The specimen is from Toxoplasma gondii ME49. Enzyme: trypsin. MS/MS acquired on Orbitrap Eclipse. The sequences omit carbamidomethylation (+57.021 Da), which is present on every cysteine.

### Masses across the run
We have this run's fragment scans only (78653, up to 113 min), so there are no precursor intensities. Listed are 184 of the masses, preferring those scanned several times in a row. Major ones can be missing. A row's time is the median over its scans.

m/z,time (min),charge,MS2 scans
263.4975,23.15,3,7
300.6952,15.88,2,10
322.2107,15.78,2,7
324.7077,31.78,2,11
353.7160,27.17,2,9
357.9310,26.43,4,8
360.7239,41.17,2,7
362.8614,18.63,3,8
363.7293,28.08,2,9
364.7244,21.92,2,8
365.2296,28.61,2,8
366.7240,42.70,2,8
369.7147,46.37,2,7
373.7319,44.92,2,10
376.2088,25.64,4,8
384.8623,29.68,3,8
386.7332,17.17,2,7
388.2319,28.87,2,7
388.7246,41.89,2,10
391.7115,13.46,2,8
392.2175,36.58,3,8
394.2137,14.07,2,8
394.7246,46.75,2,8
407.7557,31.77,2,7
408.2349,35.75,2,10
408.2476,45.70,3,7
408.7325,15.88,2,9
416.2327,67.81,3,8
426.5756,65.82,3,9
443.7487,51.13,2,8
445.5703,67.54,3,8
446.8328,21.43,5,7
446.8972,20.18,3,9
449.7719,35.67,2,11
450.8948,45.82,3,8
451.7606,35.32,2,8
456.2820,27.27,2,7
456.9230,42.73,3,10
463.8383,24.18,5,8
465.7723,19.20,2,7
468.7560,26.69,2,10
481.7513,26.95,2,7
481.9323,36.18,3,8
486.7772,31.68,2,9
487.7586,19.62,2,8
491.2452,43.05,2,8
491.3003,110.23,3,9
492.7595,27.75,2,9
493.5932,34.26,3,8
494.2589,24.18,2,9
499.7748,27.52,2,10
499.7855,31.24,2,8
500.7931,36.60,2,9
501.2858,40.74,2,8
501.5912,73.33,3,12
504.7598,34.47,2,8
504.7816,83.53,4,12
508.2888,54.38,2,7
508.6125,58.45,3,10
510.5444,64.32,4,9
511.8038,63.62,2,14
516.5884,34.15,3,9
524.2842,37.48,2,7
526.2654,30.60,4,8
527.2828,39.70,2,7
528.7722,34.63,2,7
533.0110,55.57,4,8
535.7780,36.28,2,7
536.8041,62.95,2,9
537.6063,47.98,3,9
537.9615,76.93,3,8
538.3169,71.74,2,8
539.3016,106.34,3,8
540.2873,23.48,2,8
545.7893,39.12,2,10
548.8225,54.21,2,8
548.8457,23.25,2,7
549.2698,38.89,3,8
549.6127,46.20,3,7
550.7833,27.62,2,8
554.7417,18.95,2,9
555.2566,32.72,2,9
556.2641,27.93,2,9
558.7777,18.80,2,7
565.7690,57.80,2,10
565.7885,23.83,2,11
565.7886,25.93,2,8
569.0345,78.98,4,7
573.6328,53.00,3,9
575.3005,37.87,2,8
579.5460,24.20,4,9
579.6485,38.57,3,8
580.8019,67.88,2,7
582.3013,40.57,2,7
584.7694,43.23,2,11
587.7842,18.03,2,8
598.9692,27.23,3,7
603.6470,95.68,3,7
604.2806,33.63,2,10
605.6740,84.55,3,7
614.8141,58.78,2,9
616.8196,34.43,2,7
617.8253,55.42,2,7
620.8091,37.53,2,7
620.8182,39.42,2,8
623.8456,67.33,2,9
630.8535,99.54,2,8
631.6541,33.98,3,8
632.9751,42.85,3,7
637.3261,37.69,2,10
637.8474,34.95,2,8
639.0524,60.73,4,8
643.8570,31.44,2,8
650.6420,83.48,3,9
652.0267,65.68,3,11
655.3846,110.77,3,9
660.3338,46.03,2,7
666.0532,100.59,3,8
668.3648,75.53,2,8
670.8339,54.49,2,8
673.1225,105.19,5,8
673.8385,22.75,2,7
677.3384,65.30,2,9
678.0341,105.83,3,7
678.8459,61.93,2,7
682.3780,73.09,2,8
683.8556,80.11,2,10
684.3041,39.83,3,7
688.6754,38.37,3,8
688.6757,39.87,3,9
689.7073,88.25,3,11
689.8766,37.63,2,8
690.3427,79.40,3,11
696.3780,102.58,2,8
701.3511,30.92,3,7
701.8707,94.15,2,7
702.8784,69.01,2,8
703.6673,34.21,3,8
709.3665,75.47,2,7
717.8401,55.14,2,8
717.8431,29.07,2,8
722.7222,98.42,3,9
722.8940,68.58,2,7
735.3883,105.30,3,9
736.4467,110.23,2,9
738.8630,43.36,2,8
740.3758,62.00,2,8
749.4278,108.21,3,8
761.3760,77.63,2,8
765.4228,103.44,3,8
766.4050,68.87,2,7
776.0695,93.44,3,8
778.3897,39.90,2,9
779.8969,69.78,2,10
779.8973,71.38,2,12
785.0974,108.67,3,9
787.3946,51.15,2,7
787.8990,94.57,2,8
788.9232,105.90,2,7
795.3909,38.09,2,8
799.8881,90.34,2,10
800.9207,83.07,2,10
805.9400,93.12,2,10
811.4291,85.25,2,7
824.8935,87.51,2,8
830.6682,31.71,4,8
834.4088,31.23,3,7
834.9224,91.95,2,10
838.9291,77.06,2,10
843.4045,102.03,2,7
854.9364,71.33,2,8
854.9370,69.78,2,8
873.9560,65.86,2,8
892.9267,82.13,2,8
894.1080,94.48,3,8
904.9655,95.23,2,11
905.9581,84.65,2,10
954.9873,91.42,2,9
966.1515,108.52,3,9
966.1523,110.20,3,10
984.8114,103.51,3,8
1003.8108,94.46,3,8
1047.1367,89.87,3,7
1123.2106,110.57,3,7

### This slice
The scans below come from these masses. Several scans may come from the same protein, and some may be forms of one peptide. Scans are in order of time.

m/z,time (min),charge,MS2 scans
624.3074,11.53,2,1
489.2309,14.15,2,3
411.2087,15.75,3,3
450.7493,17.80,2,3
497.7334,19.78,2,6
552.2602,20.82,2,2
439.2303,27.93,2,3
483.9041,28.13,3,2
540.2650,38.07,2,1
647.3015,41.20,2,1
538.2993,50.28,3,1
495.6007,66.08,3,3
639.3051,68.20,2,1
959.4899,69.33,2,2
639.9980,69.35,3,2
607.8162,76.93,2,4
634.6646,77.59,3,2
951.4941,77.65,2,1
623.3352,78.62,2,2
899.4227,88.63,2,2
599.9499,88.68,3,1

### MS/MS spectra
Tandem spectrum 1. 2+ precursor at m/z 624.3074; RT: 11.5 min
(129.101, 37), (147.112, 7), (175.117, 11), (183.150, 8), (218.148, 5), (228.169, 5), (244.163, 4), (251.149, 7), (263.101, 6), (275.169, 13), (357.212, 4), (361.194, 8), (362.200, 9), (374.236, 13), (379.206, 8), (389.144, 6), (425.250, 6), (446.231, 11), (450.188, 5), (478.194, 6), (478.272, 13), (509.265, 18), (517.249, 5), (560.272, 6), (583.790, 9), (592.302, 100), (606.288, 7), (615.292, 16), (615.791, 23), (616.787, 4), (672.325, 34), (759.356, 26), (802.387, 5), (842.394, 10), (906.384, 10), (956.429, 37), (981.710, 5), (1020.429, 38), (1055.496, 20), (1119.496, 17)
Annotation:
175.117 y1 +R
446.231 y4 +AAE
672.325 y6 +PE
759.356 y7 +S
906.384 y8 +M[Oxidation]
1020.429 y9 +N
1119.496 y10 +V
228.169 b2 +KV
842.394 y8-CH4SO
956.429 y9-CH4SO
1055.496 y10-CH4SO
425.250 b4-CH4SO
592.302 precursor-CH4SO^2
615.292 precursor-H2O^2
615.791 precursor-NH3^2
Suggested sequence: KVNM[Oxidation]SPEAAER
Assignment confidence: 99%

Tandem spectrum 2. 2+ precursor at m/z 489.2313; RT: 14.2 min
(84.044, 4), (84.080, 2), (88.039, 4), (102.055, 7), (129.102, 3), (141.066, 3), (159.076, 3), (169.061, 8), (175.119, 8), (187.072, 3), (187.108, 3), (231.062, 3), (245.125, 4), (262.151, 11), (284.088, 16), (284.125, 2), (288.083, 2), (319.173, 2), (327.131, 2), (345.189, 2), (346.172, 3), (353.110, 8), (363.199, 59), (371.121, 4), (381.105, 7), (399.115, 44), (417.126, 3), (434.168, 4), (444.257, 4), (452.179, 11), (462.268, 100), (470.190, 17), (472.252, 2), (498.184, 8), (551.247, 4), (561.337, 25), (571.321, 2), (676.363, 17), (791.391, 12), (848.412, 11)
Annotation:
175.119 y1 +R
262.151 y2 +S
363.199 y3 +T
462.268 y4 +V
561.337 y5 +V
676.363 y6 +D
791.391 y7 +D
848.412 y8 +G
187.072 b2 +EG
417.126 b4 +DD
245.125 y2-NH3
345.189 y3-H2O
346.172 y3-NH3
444.257 y4-H2O
169.061 b2-H2O
284.088 b3-H2O
399.115 b4-H2O
498.184 b5-H2O
102.055 a1
159.076 a2
231.062 internal DD
288.083 internal GDD
84.044 immonium E-H2O
88.039 immonium D
Suggested sequence: EGDDVVTSR
Assignment confidence: 99%

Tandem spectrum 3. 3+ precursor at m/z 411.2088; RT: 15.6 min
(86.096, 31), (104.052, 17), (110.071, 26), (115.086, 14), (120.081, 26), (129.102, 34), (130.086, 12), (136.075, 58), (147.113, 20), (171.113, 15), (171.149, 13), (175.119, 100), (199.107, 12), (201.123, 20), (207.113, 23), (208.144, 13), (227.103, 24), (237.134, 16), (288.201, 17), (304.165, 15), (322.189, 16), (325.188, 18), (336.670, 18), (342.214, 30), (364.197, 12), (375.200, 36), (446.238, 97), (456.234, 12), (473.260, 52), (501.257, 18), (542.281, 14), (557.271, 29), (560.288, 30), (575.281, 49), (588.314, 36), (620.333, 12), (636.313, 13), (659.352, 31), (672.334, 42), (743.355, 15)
Relative to scan 1, the neutral mass is about 16.00 Da lighter. The peaks in common include scan 1's y1, y4 and y6.
Annotation:
175.119 y1 +R
304.165 y2 +E
375.200 y3 +A
446.238 y4 +A
575.281 y5 +E
672.334 y6 +P
336.670 y6^2
342.214 b3 +KVN
473.260 b4 +M
237.134 b4^2
560.288 b5 +S
557.271 y5-H2O
325.188 b3-NH3
456.234 b4-NH3
542.281 b5-H2O
199.107 internal PE-CO
227.103 internal PE
104.052 immonium M
Suggested sequence: KVNMSPEAAER
Assignment confidence: 99%

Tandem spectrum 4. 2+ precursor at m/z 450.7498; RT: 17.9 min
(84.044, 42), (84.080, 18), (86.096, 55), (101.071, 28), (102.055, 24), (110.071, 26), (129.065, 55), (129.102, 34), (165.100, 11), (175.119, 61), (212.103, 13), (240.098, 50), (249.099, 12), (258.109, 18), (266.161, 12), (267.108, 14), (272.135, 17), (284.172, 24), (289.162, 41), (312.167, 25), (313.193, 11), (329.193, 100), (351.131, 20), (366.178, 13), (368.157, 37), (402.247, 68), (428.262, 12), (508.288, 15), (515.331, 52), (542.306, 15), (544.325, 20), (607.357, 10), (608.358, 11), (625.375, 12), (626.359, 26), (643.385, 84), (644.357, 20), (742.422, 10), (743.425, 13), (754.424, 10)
Annotation:
175.119 y1 +R
289.162 y2 +N
402.247 y3 +L
515.331 y4 +L
643.385 y5 +Q
258.109 b2 +EQ
272.135 y2-NH3
626.359 y5-NH3
754.424 y6-NH3
240.098 b2-H2O
368.157 b3-H2O
102.055 a1
84.044 immonium E-H2O
86.096 immonium L/I
101.071 immonium Q
Suggested sequence: EQQLLNR
Assignment confidence: 99%
Apparently also in the isolation window: LKEHVVTNVPGR/3 at m/z 450.26, with y3 329.193, y4 428.262, b4 508.288, y5 542.306, b5 607.357, y7 742.422

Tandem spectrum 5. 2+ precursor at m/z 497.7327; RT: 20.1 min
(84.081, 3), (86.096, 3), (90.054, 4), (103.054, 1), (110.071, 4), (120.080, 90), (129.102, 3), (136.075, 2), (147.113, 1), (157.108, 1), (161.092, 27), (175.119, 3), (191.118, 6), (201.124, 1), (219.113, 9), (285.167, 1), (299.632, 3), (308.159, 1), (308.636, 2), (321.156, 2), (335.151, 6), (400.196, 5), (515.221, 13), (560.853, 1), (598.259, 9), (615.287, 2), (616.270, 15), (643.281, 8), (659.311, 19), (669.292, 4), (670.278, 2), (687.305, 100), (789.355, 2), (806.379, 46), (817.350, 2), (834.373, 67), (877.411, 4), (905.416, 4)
Annotation:
90.054 y1 +A
161.092 y2 +A
308.159 y3 +F
285.167 b2 +RQ
400.196 b3 +D
515.221 b4 +D
616.270 b5 +T
308.636 b5^2
687.305 b6 +A
834.373 b7 +F
905.416 b8 +A
598.259 b5-H2O
299.632 b5-H2O^2
669.292 b6-H2O
670.278 b6-NH3
335.151 b6-H2O^2
817.350 b7-NH3
659.311 a6
806.379 a7
877.411 a8
191.118 internal AF-CO
219.113 internal AF
120.080 immonium F
Suggested sequence: RQDDTAFAA
Assignment confidence: 99%

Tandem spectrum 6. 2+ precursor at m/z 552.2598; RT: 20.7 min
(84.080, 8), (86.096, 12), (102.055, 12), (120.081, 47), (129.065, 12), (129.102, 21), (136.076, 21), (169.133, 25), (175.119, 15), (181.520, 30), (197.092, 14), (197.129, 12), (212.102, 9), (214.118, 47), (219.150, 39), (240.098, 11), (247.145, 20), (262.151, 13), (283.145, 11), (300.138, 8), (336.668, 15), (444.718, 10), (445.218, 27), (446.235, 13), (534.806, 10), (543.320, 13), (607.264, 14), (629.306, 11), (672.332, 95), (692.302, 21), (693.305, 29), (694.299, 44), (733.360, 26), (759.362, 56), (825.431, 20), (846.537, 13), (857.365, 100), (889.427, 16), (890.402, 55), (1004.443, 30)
Compared with scan 3, the neutral mass is about 128.10 Da lighter. Recurring here: that scan's y1, y4, y6 and y6^2. Moved by the same mass: that scan's b3 to 214.118 (b2 here).
Annotation:
175.119 y1 +R
446.235 y4 +AAE
672.332 y6 +PE
336.668 y6^2
759.362 y7 +S
890.402 y8 +M
1004.443 y9 +N
214.118 b2 +VN
197.092 b2-NH3
102.055 immonium E
Suggested sequence: VNMSPEAAER
Assignment confidence: 99%

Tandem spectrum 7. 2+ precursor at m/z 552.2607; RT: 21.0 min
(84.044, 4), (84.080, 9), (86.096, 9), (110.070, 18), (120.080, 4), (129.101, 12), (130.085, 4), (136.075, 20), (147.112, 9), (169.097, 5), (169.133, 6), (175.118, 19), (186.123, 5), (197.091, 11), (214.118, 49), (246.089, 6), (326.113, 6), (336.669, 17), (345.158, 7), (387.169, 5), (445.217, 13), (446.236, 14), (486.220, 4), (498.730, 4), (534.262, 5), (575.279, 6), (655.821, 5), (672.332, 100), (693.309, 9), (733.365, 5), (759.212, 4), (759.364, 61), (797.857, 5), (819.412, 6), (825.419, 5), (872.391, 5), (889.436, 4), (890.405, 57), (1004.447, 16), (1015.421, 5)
The same precursor as scan 6 and at about the same time. Recurring here: that scan's b2, y1, y4, y6, y6^2, y7, y8 and y9.
Annotation:
175.118 y1 +R
446.236 y4 +AAE
575.279 y5 +E
672.332 y6 +P
336.669 y6^2
759.364 y7 +S
890.405 y8 +M
1004.447 y9 +N
214.118 b2 +VN
345.158 b3 +M
872.391 y8-H2O
197.091 b2-NH3
186.123 a2
246.089 internal NM
84.044 immonium E-H2O
Suggested sequence: VNMSPEAAER
Assignment confidence: 99%

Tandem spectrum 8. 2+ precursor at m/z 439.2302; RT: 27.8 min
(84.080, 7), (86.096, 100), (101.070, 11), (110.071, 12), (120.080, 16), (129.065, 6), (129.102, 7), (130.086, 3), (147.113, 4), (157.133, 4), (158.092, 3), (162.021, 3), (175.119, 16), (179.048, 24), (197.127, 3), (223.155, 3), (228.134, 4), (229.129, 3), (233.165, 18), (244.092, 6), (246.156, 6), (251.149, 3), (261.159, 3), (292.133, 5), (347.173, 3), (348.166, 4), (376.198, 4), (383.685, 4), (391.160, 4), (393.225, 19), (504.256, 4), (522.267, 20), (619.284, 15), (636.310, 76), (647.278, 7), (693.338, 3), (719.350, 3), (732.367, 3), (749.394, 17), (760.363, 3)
Annotation:
175.119 y1 +R
246.156 y2 +A
393.225 y3 +F
522.267 y4 +E
636.310 y5 +N
749.394 y6 +I
129.065 b2 +GA
158.092 y1-NH3
229.129 y2-NH3
376.198 y3-NH3
504.256 y4-H2O
619.284 y5-NH3
732.367 y6-NH3
101.070 a2
228.134 internal IN
244.092 internal NE
391.160 internal NEF
86.096 immonium L/I
120.080 immonium F
Suggested sequence: GAINEFAR
Assignment confidence: 99%

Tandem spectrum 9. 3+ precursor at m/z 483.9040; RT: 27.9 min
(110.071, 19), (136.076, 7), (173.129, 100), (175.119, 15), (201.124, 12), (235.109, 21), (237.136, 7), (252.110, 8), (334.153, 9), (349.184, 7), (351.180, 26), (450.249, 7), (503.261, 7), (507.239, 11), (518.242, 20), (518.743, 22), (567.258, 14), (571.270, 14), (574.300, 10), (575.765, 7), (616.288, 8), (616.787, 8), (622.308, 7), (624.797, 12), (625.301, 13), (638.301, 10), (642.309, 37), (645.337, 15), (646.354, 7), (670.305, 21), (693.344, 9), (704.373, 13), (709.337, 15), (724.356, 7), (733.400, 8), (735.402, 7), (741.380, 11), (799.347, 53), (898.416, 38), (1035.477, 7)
Annotation:
175.119 y1 +R
567.258 y5
638.301 y6 +A
709.337 y7 +A
571.270 b5
642.309 b6 +A
741.380 b7 +V
503.261 y5-CH4SO
574.300 y6-CH4SO
645.337 y7-CH4SO
351.180 b3-H2O
724.356 b7-NH3
Suggested sequence: RDPMAAVAASM[Oxidation]ASR
Assignment confidence: 90%
Apparently also in the isolation window: SIVNHVEYTCAR/3 at m/z 483.57, with b2 201.124, y4 507.239, y5 670.305, y6 799.347, y7 898.416, y8 1035.477

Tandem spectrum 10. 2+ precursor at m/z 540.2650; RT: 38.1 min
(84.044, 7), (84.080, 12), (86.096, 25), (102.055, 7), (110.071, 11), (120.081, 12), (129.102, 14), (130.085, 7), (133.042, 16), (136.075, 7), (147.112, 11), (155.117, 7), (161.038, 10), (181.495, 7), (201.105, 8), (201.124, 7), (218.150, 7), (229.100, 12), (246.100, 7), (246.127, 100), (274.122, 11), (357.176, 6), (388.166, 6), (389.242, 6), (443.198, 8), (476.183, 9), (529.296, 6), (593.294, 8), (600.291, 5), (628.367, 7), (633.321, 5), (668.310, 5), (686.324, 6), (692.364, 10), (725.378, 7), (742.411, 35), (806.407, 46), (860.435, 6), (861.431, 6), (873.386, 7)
Annotation:
147.112 y1 +K
218.150 y2 +A
593.294 y5 +DM[Oxidation]I
692.364 y6 +V
806.407 y7 +N
274.122 b2 +CI
388.166 b3 +N
129.102 y1-H2O
130.085 y1-NH3
201.124 y2-NH3
529.296 y5-CH4SO
628.367 y6-CH4SO
742.411 y7-CH4SO
133.042 a1
246.127 a2
476.183 internal NVDM[Oxidation]
84.080 immonium K-NH3
86.096 immonium L/I
Suggested sequence: CINVDM[Oxidation]IAK
Assignment confidence: 99%

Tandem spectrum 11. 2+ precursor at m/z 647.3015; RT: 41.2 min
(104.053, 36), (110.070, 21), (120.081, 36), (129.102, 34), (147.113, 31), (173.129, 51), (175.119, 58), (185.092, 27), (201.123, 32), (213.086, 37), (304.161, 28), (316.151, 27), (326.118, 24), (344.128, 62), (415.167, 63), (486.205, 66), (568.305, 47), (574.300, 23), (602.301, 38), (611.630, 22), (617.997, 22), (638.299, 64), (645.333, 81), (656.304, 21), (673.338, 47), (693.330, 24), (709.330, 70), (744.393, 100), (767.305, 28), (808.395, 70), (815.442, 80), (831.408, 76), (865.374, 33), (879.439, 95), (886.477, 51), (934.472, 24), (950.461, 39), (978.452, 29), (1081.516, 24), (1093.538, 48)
Compared with scan 9, this peptide measures about 156.10 Da lighter. Recurring here: scan 9's y1, y6 and y7. Moved by the same mass: that scan's b5 to 415.167 (b4 here), b6 to 486.205 (b5 here).
Annotation:
175.119 y1 +R
638.299 y6
709.330 y7 +A
808.395 y8 +V
879.439 y9 +A
950.461 y10 +A
1081.516 y11 +M
213.086 b2 +DP
344.128 b3 +M
415.167 b4 +A
486.205 b5 +A
656.304 b7 +VA
645.333 y7-CH4SO
815.442 y9-CH4SO
886.477 y10-CH4SO
326.118 b3-H2O
185.092 a2
104.053 immonium M
Suggested sequence: DPMAAVAASM[Oxidation]ASR
Assignment confidence: 99%

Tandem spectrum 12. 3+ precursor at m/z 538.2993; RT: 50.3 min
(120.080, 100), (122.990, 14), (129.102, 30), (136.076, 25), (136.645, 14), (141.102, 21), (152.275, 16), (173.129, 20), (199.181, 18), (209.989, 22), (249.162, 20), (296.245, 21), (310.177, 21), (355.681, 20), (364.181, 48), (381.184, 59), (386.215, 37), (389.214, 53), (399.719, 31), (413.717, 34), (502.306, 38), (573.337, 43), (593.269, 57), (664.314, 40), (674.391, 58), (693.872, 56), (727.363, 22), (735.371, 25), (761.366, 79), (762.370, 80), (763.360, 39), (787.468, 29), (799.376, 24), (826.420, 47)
Annotation:
389.214 y4
502.306 y5 +I
573.337 y6 +A
674.391 y7 +T
787.468 y8 +I
381.184 b3 +KDH
727.363 b6 +FQA
364.181 b6^2
826.420 b7 +V
413.717 b7^2
129.102 y1-H2O
120.080 immonium F
Suggested sequence: KDHFQAVITAIGQGK
Assignment confidence: 99%

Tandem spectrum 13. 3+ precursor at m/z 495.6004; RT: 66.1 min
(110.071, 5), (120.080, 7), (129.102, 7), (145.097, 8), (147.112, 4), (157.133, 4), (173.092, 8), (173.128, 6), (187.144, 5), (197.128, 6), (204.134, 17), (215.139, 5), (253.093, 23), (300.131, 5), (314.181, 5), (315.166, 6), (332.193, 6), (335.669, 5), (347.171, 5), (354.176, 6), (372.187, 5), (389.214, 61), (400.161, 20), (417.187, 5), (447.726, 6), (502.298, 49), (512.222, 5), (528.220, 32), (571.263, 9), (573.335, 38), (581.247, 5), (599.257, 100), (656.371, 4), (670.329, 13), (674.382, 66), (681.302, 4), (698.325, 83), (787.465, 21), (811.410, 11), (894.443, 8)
Relative to scan 12, this peptide measures about 128.10 Da lighter. Shared peaks include that scan's y4, y5, y6, y7 and y8. Shifted by that mass, divided by the ion's charge: scan 12's b3 to 253.093 (b2 here), b6 to 599.257 (b5 here), b6^2 to 300.131 (b5^2 here), b7 to 698.325 (b6 here).
Annotation:
147.112 y1 +K
204.134 y2 +G
332.193 y3 +Q
389.214 y4 +G
502.298 y5 +I
573.335 y6 +A
674.382 y7 +T
787.465 y8 +I
253.093 b2 +DH
400.161 b3 +F
528.220 b4 +Q
599.257 b5 +A
300.131 b5^2
698.325 b6 +V
811.410 b7 +I
129.102 y1-H2O
314.181 y3-H2O
315.166 y3-NH3
372.187 y4-NH3
656.371 y7-H2O
581.247 b5-H2O
681.302 b6-NH3
894.443 b8-H2O
447.726 b8-H2O^2
571.263 a5
670.329 a6
145.097 internal TA-CO
173.092 internal TA
187.144 internal IT-CO
197.128 internal IT-H2O
215.139 internal IT
347.171 internal FQA
110.071 immonium H
120.080 immonium F
Suggested sequence: DHFQAVITAIGQGK
Assignment confidence: 99%

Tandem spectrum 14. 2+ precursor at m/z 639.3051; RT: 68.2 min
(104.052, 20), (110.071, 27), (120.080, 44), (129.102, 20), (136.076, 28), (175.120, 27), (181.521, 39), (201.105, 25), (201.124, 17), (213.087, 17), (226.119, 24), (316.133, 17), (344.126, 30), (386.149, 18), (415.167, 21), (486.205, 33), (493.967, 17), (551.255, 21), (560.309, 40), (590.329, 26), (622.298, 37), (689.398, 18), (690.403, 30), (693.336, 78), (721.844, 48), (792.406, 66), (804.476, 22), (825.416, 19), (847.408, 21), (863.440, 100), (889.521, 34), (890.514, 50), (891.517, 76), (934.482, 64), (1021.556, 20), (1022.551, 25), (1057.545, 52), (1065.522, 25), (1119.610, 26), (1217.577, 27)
Compared with scan 11, this peptide measures about 15.99 Da lighter. Recurring here: that scan's b2, b3, b4, b5 and y1. Moved by the same mass: that scan's y6 to 622.298, y7 to 693.336, y8 to 792.406, y9 to 863.440, y10 to 934.482.
Annotation:
175.120 y1 +R
551.255 y5
622.298 y6 +A
693.336 y7 +A
792.406 y8 +V
863.440 y9 +A
934.482 y10 +A
1065.522 y11 +M
213.087 b2 +DP
344.126 b3 +M
415.167 b4 +A
486.205 b5 +A
316.133 a3
104.052 immonium M
Suggested sequence: DPMAAVAASMASR
Assignment confidence: 99%

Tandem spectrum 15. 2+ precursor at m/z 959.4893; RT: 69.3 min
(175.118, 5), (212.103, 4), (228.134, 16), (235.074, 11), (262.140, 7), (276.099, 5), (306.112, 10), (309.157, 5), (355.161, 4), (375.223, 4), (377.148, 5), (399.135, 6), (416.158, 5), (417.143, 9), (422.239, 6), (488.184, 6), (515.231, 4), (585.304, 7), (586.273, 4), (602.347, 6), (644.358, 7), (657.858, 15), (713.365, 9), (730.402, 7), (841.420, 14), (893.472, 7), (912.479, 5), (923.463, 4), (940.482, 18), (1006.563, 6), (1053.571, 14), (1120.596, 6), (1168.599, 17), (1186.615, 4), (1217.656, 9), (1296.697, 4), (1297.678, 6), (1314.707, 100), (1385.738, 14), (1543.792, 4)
Annotation:
262.140 y2 +DK
375.223 y3 +I
602.347 y5 +QV
730.402 y6 +Q
893.472 y7 +Y
1006.563 y8 +L
1120.596 y9 +N
1217.656 y10 +P
1314.707 y11 +P
657.858 y11^2
1385.738 y12 +A
1543.792 y14 +SA
228.134 b2 +VQ
1296.697 y11-H2O
1297.678 y11-NH3
515.231 b5-H2O
586.273 b6-H2O
212.103 internal PN
235.074 internal M[Oxidation]S
276.099 internal QM[Oxidation]
306.112 internal M[Oxidation]SA
309.157 internal PPN
377.148 internal M[Oxidation]SAA
422.239 internal PPNL
585.304 internal PPNLY
713.365 internal PPNLYQ
Suggested sequence: VQM[Oxidation]SAAPPNLYQQVIDK
Assignment confidence: 99%

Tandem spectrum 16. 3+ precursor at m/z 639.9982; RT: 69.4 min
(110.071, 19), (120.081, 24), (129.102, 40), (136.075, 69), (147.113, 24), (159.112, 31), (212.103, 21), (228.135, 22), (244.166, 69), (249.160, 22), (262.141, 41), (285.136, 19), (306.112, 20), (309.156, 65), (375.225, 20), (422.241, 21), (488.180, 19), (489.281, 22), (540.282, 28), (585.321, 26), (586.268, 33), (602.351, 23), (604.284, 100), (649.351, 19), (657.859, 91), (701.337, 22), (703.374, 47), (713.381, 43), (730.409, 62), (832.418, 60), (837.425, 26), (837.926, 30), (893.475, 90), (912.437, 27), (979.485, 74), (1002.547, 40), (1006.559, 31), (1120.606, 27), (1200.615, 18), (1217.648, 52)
The same neutral mass as scan 15, at another charge and at about the same time. The peaks in common include that scan's y3, y5, y6, y7, y8, y9, y10 and y11^2.
Annotation:
147.113 y1 +K
262.141 y2 +D
375.225 y3 +I
602.351 y5 +QV
730.409 y6 +Q
893.475 y7 +Y
1006.559 y8 +L
1120.606 y9 +N
1217.648 y10 +P
657.859 y11^2 +P
228.135 b2 +VQ
604.284 b6
701.337 b7 +P
912.437 b9 +PN
129.102 y1-H2O
585.321 y5-NH3
713.381 y6-NH3
1200.615 y10-NH3
649.351 y11-NH3^2
837.425 y15-NH3^2
540.282 b6-CH4SO
586.268 b6-H2O
212.103 internal PN
306.112 internal M[Oxidation]SA
309.156 internal PPN
422.241 internal PPNL
136.075 immonium Y
837.926 y15-NH3^2 13C
Suggested sequence: VQM[Oxidation]SAAPPNLYQQVIDK
Assignment confidence: 99%

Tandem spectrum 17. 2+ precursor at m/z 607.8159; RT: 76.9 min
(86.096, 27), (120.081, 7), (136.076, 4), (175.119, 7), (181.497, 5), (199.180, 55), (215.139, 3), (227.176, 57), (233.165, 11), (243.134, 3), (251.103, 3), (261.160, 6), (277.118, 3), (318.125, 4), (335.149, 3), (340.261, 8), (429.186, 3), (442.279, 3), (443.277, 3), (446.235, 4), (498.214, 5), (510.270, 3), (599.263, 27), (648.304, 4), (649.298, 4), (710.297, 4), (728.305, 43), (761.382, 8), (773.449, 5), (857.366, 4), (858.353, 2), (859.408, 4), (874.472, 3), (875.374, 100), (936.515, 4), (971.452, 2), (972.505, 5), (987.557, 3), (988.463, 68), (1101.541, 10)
Annotation:
175.119 y1 +R
335.149 y2 +C
498.214 y3 +Y
599.263 y4 +T
728.305 y5 +E
875.374 y6 +F
988.463 y7 +I
1101.541 y8 +L
227.176 b2 +LL
340.261 b3 +I
318.125 y2-NH3
710.297 y5-H2O
857.366 y6-H2O
858.353 y6-NH3
429.186 y6-H2O^2
199.180 a2
233.165 internal IF-CO
261.160 internal IF
277.118 internal FE
86.096 immonium L/I
120.081 immonium F
136.076 immonium Y
Suggested sequence: LLIFETYCR
Assignment confidence: 99%

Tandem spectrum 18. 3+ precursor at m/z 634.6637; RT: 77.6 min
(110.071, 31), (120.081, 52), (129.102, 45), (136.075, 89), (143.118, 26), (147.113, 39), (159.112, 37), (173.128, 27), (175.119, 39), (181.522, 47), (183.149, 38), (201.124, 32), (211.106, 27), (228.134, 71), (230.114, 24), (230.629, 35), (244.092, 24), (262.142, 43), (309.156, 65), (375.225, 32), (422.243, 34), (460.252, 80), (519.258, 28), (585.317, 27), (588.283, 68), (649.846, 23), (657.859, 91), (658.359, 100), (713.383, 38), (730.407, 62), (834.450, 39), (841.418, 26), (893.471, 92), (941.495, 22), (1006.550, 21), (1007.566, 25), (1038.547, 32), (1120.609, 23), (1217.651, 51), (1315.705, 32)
Relative to scan 15, this peptide measures about 15.99 Da lighter. Recurring here: that scan's y2, y3, y6, y7, y8, y9, y10 and y11^2.
Annotation:
147.113 y1 +K
262.142 y2 +D
375.225 y3 +I
730.407 y6 +QQV
893.471 y7 +Y
1006.550 y8 +L
1120.609 y9 +N
1217.651 y10 +P
657.859 y11^2 +P
228.134 b2 +VQ
588.283 b6
129.102 y1-H2O
585.317 y5-NH3
713.383 y6-NH3
211.106 b2-NH3
230.114 internal SAA
309.156 internal PPN
519.258 internal NLYQ
136.075 immonium Y
658.359 y11^2 13C
Suggested sequence: VQMSAAPPNLYQQVIDK
Assignment confidence: 99%

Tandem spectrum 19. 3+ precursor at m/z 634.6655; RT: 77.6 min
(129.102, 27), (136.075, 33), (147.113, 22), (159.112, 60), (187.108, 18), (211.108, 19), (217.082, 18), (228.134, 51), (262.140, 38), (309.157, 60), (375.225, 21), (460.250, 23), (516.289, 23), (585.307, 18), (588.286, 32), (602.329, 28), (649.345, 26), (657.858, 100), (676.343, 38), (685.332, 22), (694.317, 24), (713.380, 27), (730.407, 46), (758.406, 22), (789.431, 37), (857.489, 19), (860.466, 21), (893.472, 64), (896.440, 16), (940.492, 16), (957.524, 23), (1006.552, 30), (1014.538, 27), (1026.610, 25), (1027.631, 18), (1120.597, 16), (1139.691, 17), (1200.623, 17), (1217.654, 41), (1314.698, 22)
Same precursor as scan 18 and at about the same time. The peaks in common include scan 18's y2, y3, y6, y7, y8, y9, y10 and y11^2.
Annotation:
147.113 y1 +K
262.140 y2 +D
375.225 y3 +I
730.407 y6 +QQV
893.472 y7 +Y
1006.552 y8 +L
1120.597 y9 +N
1217.654 y10 +P
1314.698 y11 +P
657.858 y11^2
228.134 b2 +VQ
588.286 b6
685.332 b7 +P
896.440 b9 +PN
129.102 y1-H2O
713.380 y6-NH3
1200.623 y10-NH3
649.345 y11-NH3^2
211.108 b2-NH3
309.157 internal PPN
585.307 internal PPNLY
136.075 immonium Y
Suggested sequence: VQMSAAPPNLYQQVIDK
Assignment confidence: 99%

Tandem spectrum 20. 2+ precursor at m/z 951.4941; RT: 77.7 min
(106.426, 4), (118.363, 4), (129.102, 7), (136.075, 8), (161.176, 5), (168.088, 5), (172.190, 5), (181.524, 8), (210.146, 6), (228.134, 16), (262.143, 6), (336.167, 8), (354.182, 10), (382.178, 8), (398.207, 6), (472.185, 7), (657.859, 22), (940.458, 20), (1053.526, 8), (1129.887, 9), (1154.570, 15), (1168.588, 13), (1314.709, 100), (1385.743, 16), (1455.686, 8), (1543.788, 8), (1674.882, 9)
The same neutral mass as scan 19, in a different charge state and at about the same time. Recurring here: scan 19's b2, y2, y11 and y11^2.
Annotation:
262.143 y2 +DK
1314.709 y11
657.859 y11^2
1385.743 y12 +A
1674.882 y15 +MSA
228.134 b2 +VQ
129.102 y1-H2O
1154.570 b11-H2O
136.075 immonium Y
Suggested sequence: VQMSAAPPNLYQQVIDK
Assignment confidence: 90%

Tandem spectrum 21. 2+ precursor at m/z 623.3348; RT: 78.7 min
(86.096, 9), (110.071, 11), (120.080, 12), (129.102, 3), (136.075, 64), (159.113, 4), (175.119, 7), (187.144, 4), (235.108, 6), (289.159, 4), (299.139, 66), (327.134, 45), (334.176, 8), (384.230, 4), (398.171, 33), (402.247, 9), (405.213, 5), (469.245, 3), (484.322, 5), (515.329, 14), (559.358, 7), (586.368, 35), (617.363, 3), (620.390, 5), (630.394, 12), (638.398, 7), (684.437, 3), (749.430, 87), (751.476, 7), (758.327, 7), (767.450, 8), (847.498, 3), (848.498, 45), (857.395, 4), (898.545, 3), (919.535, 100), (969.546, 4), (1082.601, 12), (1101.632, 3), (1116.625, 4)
Annotation:
175.119 y1 +R
289.159 y2 +N
402.247 y3 +L
515.329 y4 +I
586.368 y5 +A
749.430 y6 +Y
848.498 y7 +V
919.535 y8 +A
1082.601 y9 +Y
327.134 b2 +YY
398.171 b3 +A
299.139 a2
235.108 internal YA
334.176 internal YAV
405.213 internal AVYA
86.096 immonium L/I
136.075 immonium Y
Suggested sequence: YYAVYAILNR
Assignment confidence: 99%

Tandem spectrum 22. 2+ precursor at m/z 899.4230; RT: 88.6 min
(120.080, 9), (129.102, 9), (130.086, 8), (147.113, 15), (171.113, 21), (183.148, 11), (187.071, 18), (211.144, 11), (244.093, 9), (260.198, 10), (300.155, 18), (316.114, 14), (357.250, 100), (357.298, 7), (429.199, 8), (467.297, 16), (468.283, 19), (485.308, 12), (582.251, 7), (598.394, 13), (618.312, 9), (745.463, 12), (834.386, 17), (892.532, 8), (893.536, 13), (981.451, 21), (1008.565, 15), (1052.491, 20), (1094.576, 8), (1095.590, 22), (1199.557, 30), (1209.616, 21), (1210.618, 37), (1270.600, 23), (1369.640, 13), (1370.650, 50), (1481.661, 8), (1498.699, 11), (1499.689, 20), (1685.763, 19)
Annotation:
147.113 y1 +K
260.198 y2 +L
357.250 y3 +P
485.308 y4 +Q
598.394 y5 +L
745.463 y6 +F
892.532 y7 +F
1094.576 y9 +SD
1209.616 y10 +D
1369.640 y11 +C
1498.699 y12 +E
171.113 b2 +IG
300.155 b3 +E
429.199 b4 +E
129.102 y1-H2O
130.086 y1-NH3
467.297 y4-H2O
468.283 y4-NH3
1481.661 y12-NH3
183.148 internal PL-CO
187.071 internal GE
211.144 internal PL
316.114 internal GEE
120.080 immonium F
Suggested sequence: IGEECDSDFFLQPLK
Assignment confidence: 99%

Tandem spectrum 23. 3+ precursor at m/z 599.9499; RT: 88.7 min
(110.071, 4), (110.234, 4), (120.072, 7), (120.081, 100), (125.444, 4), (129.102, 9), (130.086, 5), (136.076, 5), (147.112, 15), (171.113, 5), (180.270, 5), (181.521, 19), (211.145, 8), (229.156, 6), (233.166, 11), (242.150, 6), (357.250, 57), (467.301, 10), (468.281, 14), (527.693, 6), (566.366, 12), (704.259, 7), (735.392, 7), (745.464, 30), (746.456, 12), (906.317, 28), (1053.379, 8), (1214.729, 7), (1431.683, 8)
Same neutral mass as scan 22, at another charge and at about the same time. Recurring here: that scan's b2, y1, y3 and y6.
Annotation:
147.112 y1 +K
357.250 y3 +PL
745.464 y6 +FLQ
171.113 b2 +IG
704.259 b6
906.317 b8 +SD
1053.379 b9 +F
129.102 y1-H2O
130.086 y1-NH3
467.301 y4-H2O
468.281 y4-NH3
211.145 internal PL
242.150 internal LQ
120.081 immonium F
Suggested sequence: IGEECDSDFFLQPLK
Assignment confidence: 90%

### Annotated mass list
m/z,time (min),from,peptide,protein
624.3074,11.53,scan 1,KVNM[Oxidation]SPEAAER,Eukaryotic translation initiation factor 3 subunit E (A0A125YQR2)
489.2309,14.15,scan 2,EGDDVVTSR,Eukaryotic translation initiation factor 3 subunit E (A0A125YQR2)
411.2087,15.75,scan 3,KVNMSPEAAER,Eukaryotic translation initiation factor 3 subunit E (A0A125YQR2)
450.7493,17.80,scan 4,EQQLLNR,Eukaryotic translation initiation factor 3 subunit E (A0A125YQR2)
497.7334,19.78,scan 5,RQDDTAFAA,Eukaryotic translation initiation factor 3 subunit E (A0A125YQR2)
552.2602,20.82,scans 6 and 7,VNMSPEAAER,Eukaryotic translation initiation factor 3 subunit E (A0A125YQR2)
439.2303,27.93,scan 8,GAINEFAR,Eukaryotic translation initiation factor 3 subunit E (A0A125YQR2)
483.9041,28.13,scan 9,RDPMAAVAASM[Oxidation]ASR,Eukaryotic translation initiation factor 3 subunit E (A0A125YQR2)
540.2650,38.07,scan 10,CINVDM[Oxidation]IAK,Eukaryotic translation initiation factor 3 subunit E (A0A125YQR2)
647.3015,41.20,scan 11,DPMAAVAASM[Oxidation]ASR,Eukaryotic translation initiation factor 3 subunit E (A0A125YQR2)
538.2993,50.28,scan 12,KDHFQAVITAIGQGK,Eukaryotic translation initiation factor 3 subunit E (A0A125YQR2)
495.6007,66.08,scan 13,DHFQAVITAIGQGK,Eukaryotic translation initiation factor 3 subunit E (A0A125YQR2)
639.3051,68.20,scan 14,DPMAAVAASMASR,Eukaryotic translation initiation factor 3 subunit E (A0A125YQR2)
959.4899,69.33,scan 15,VQM[Oxidation]SAAPPNLYQQVIDK,Eukaryotic translation initiation factor 3 subunit E (A0A125YQR2)
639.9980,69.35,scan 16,VQM[Oxidation]SAAPPNLYQQVIDK,Eukaryotic translation initiation factor 3 subunit E (A0A125YQR2)
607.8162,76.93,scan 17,LLIFETYCR,Eukaryotic translation initiation factor 3 subunit E (A0A125YQR2)
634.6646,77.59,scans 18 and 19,VQMSAAPPNLYQQVIDK,Eukaryotic translation initiation factor 3 subunit E (A0A125YQR2)
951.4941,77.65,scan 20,VQMSAAPPNLYQQVIDK,Eukaryotic translation initiation factor 3 subunit E (A0A125YQR2)
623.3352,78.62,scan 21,YYAVYAILNR,Eukaryotic translation initiation factor 3 subunit E (A0A125YQR2)
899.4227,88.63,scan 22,IGEECDSDFFLQPLK,Eukaryotic translation initiation factor 3 subunit E (A0A125YQR2)
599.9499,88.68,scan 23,IGEECDSDFFLQPLK,Eukaryotic translation initiation factor 3 subunit E (A0A125YQR2)

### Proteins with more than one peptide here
- Scans 1, 2, 3, 4, 5, 6, 7, 8, 9, 10, 11, 12, 13, 14, 15, 16, 17, 18, 19, 20, 21, 22 and 23: 15 peptides of Eukaryotic translation initiation factor 3 subunit E (TGME49_273520, A0A125YQR2). These scans cover residues 290-296, 353-362, 365-379, 409-440, 444-463, 485-501, 526-534 and 579-601 of its 601 residues.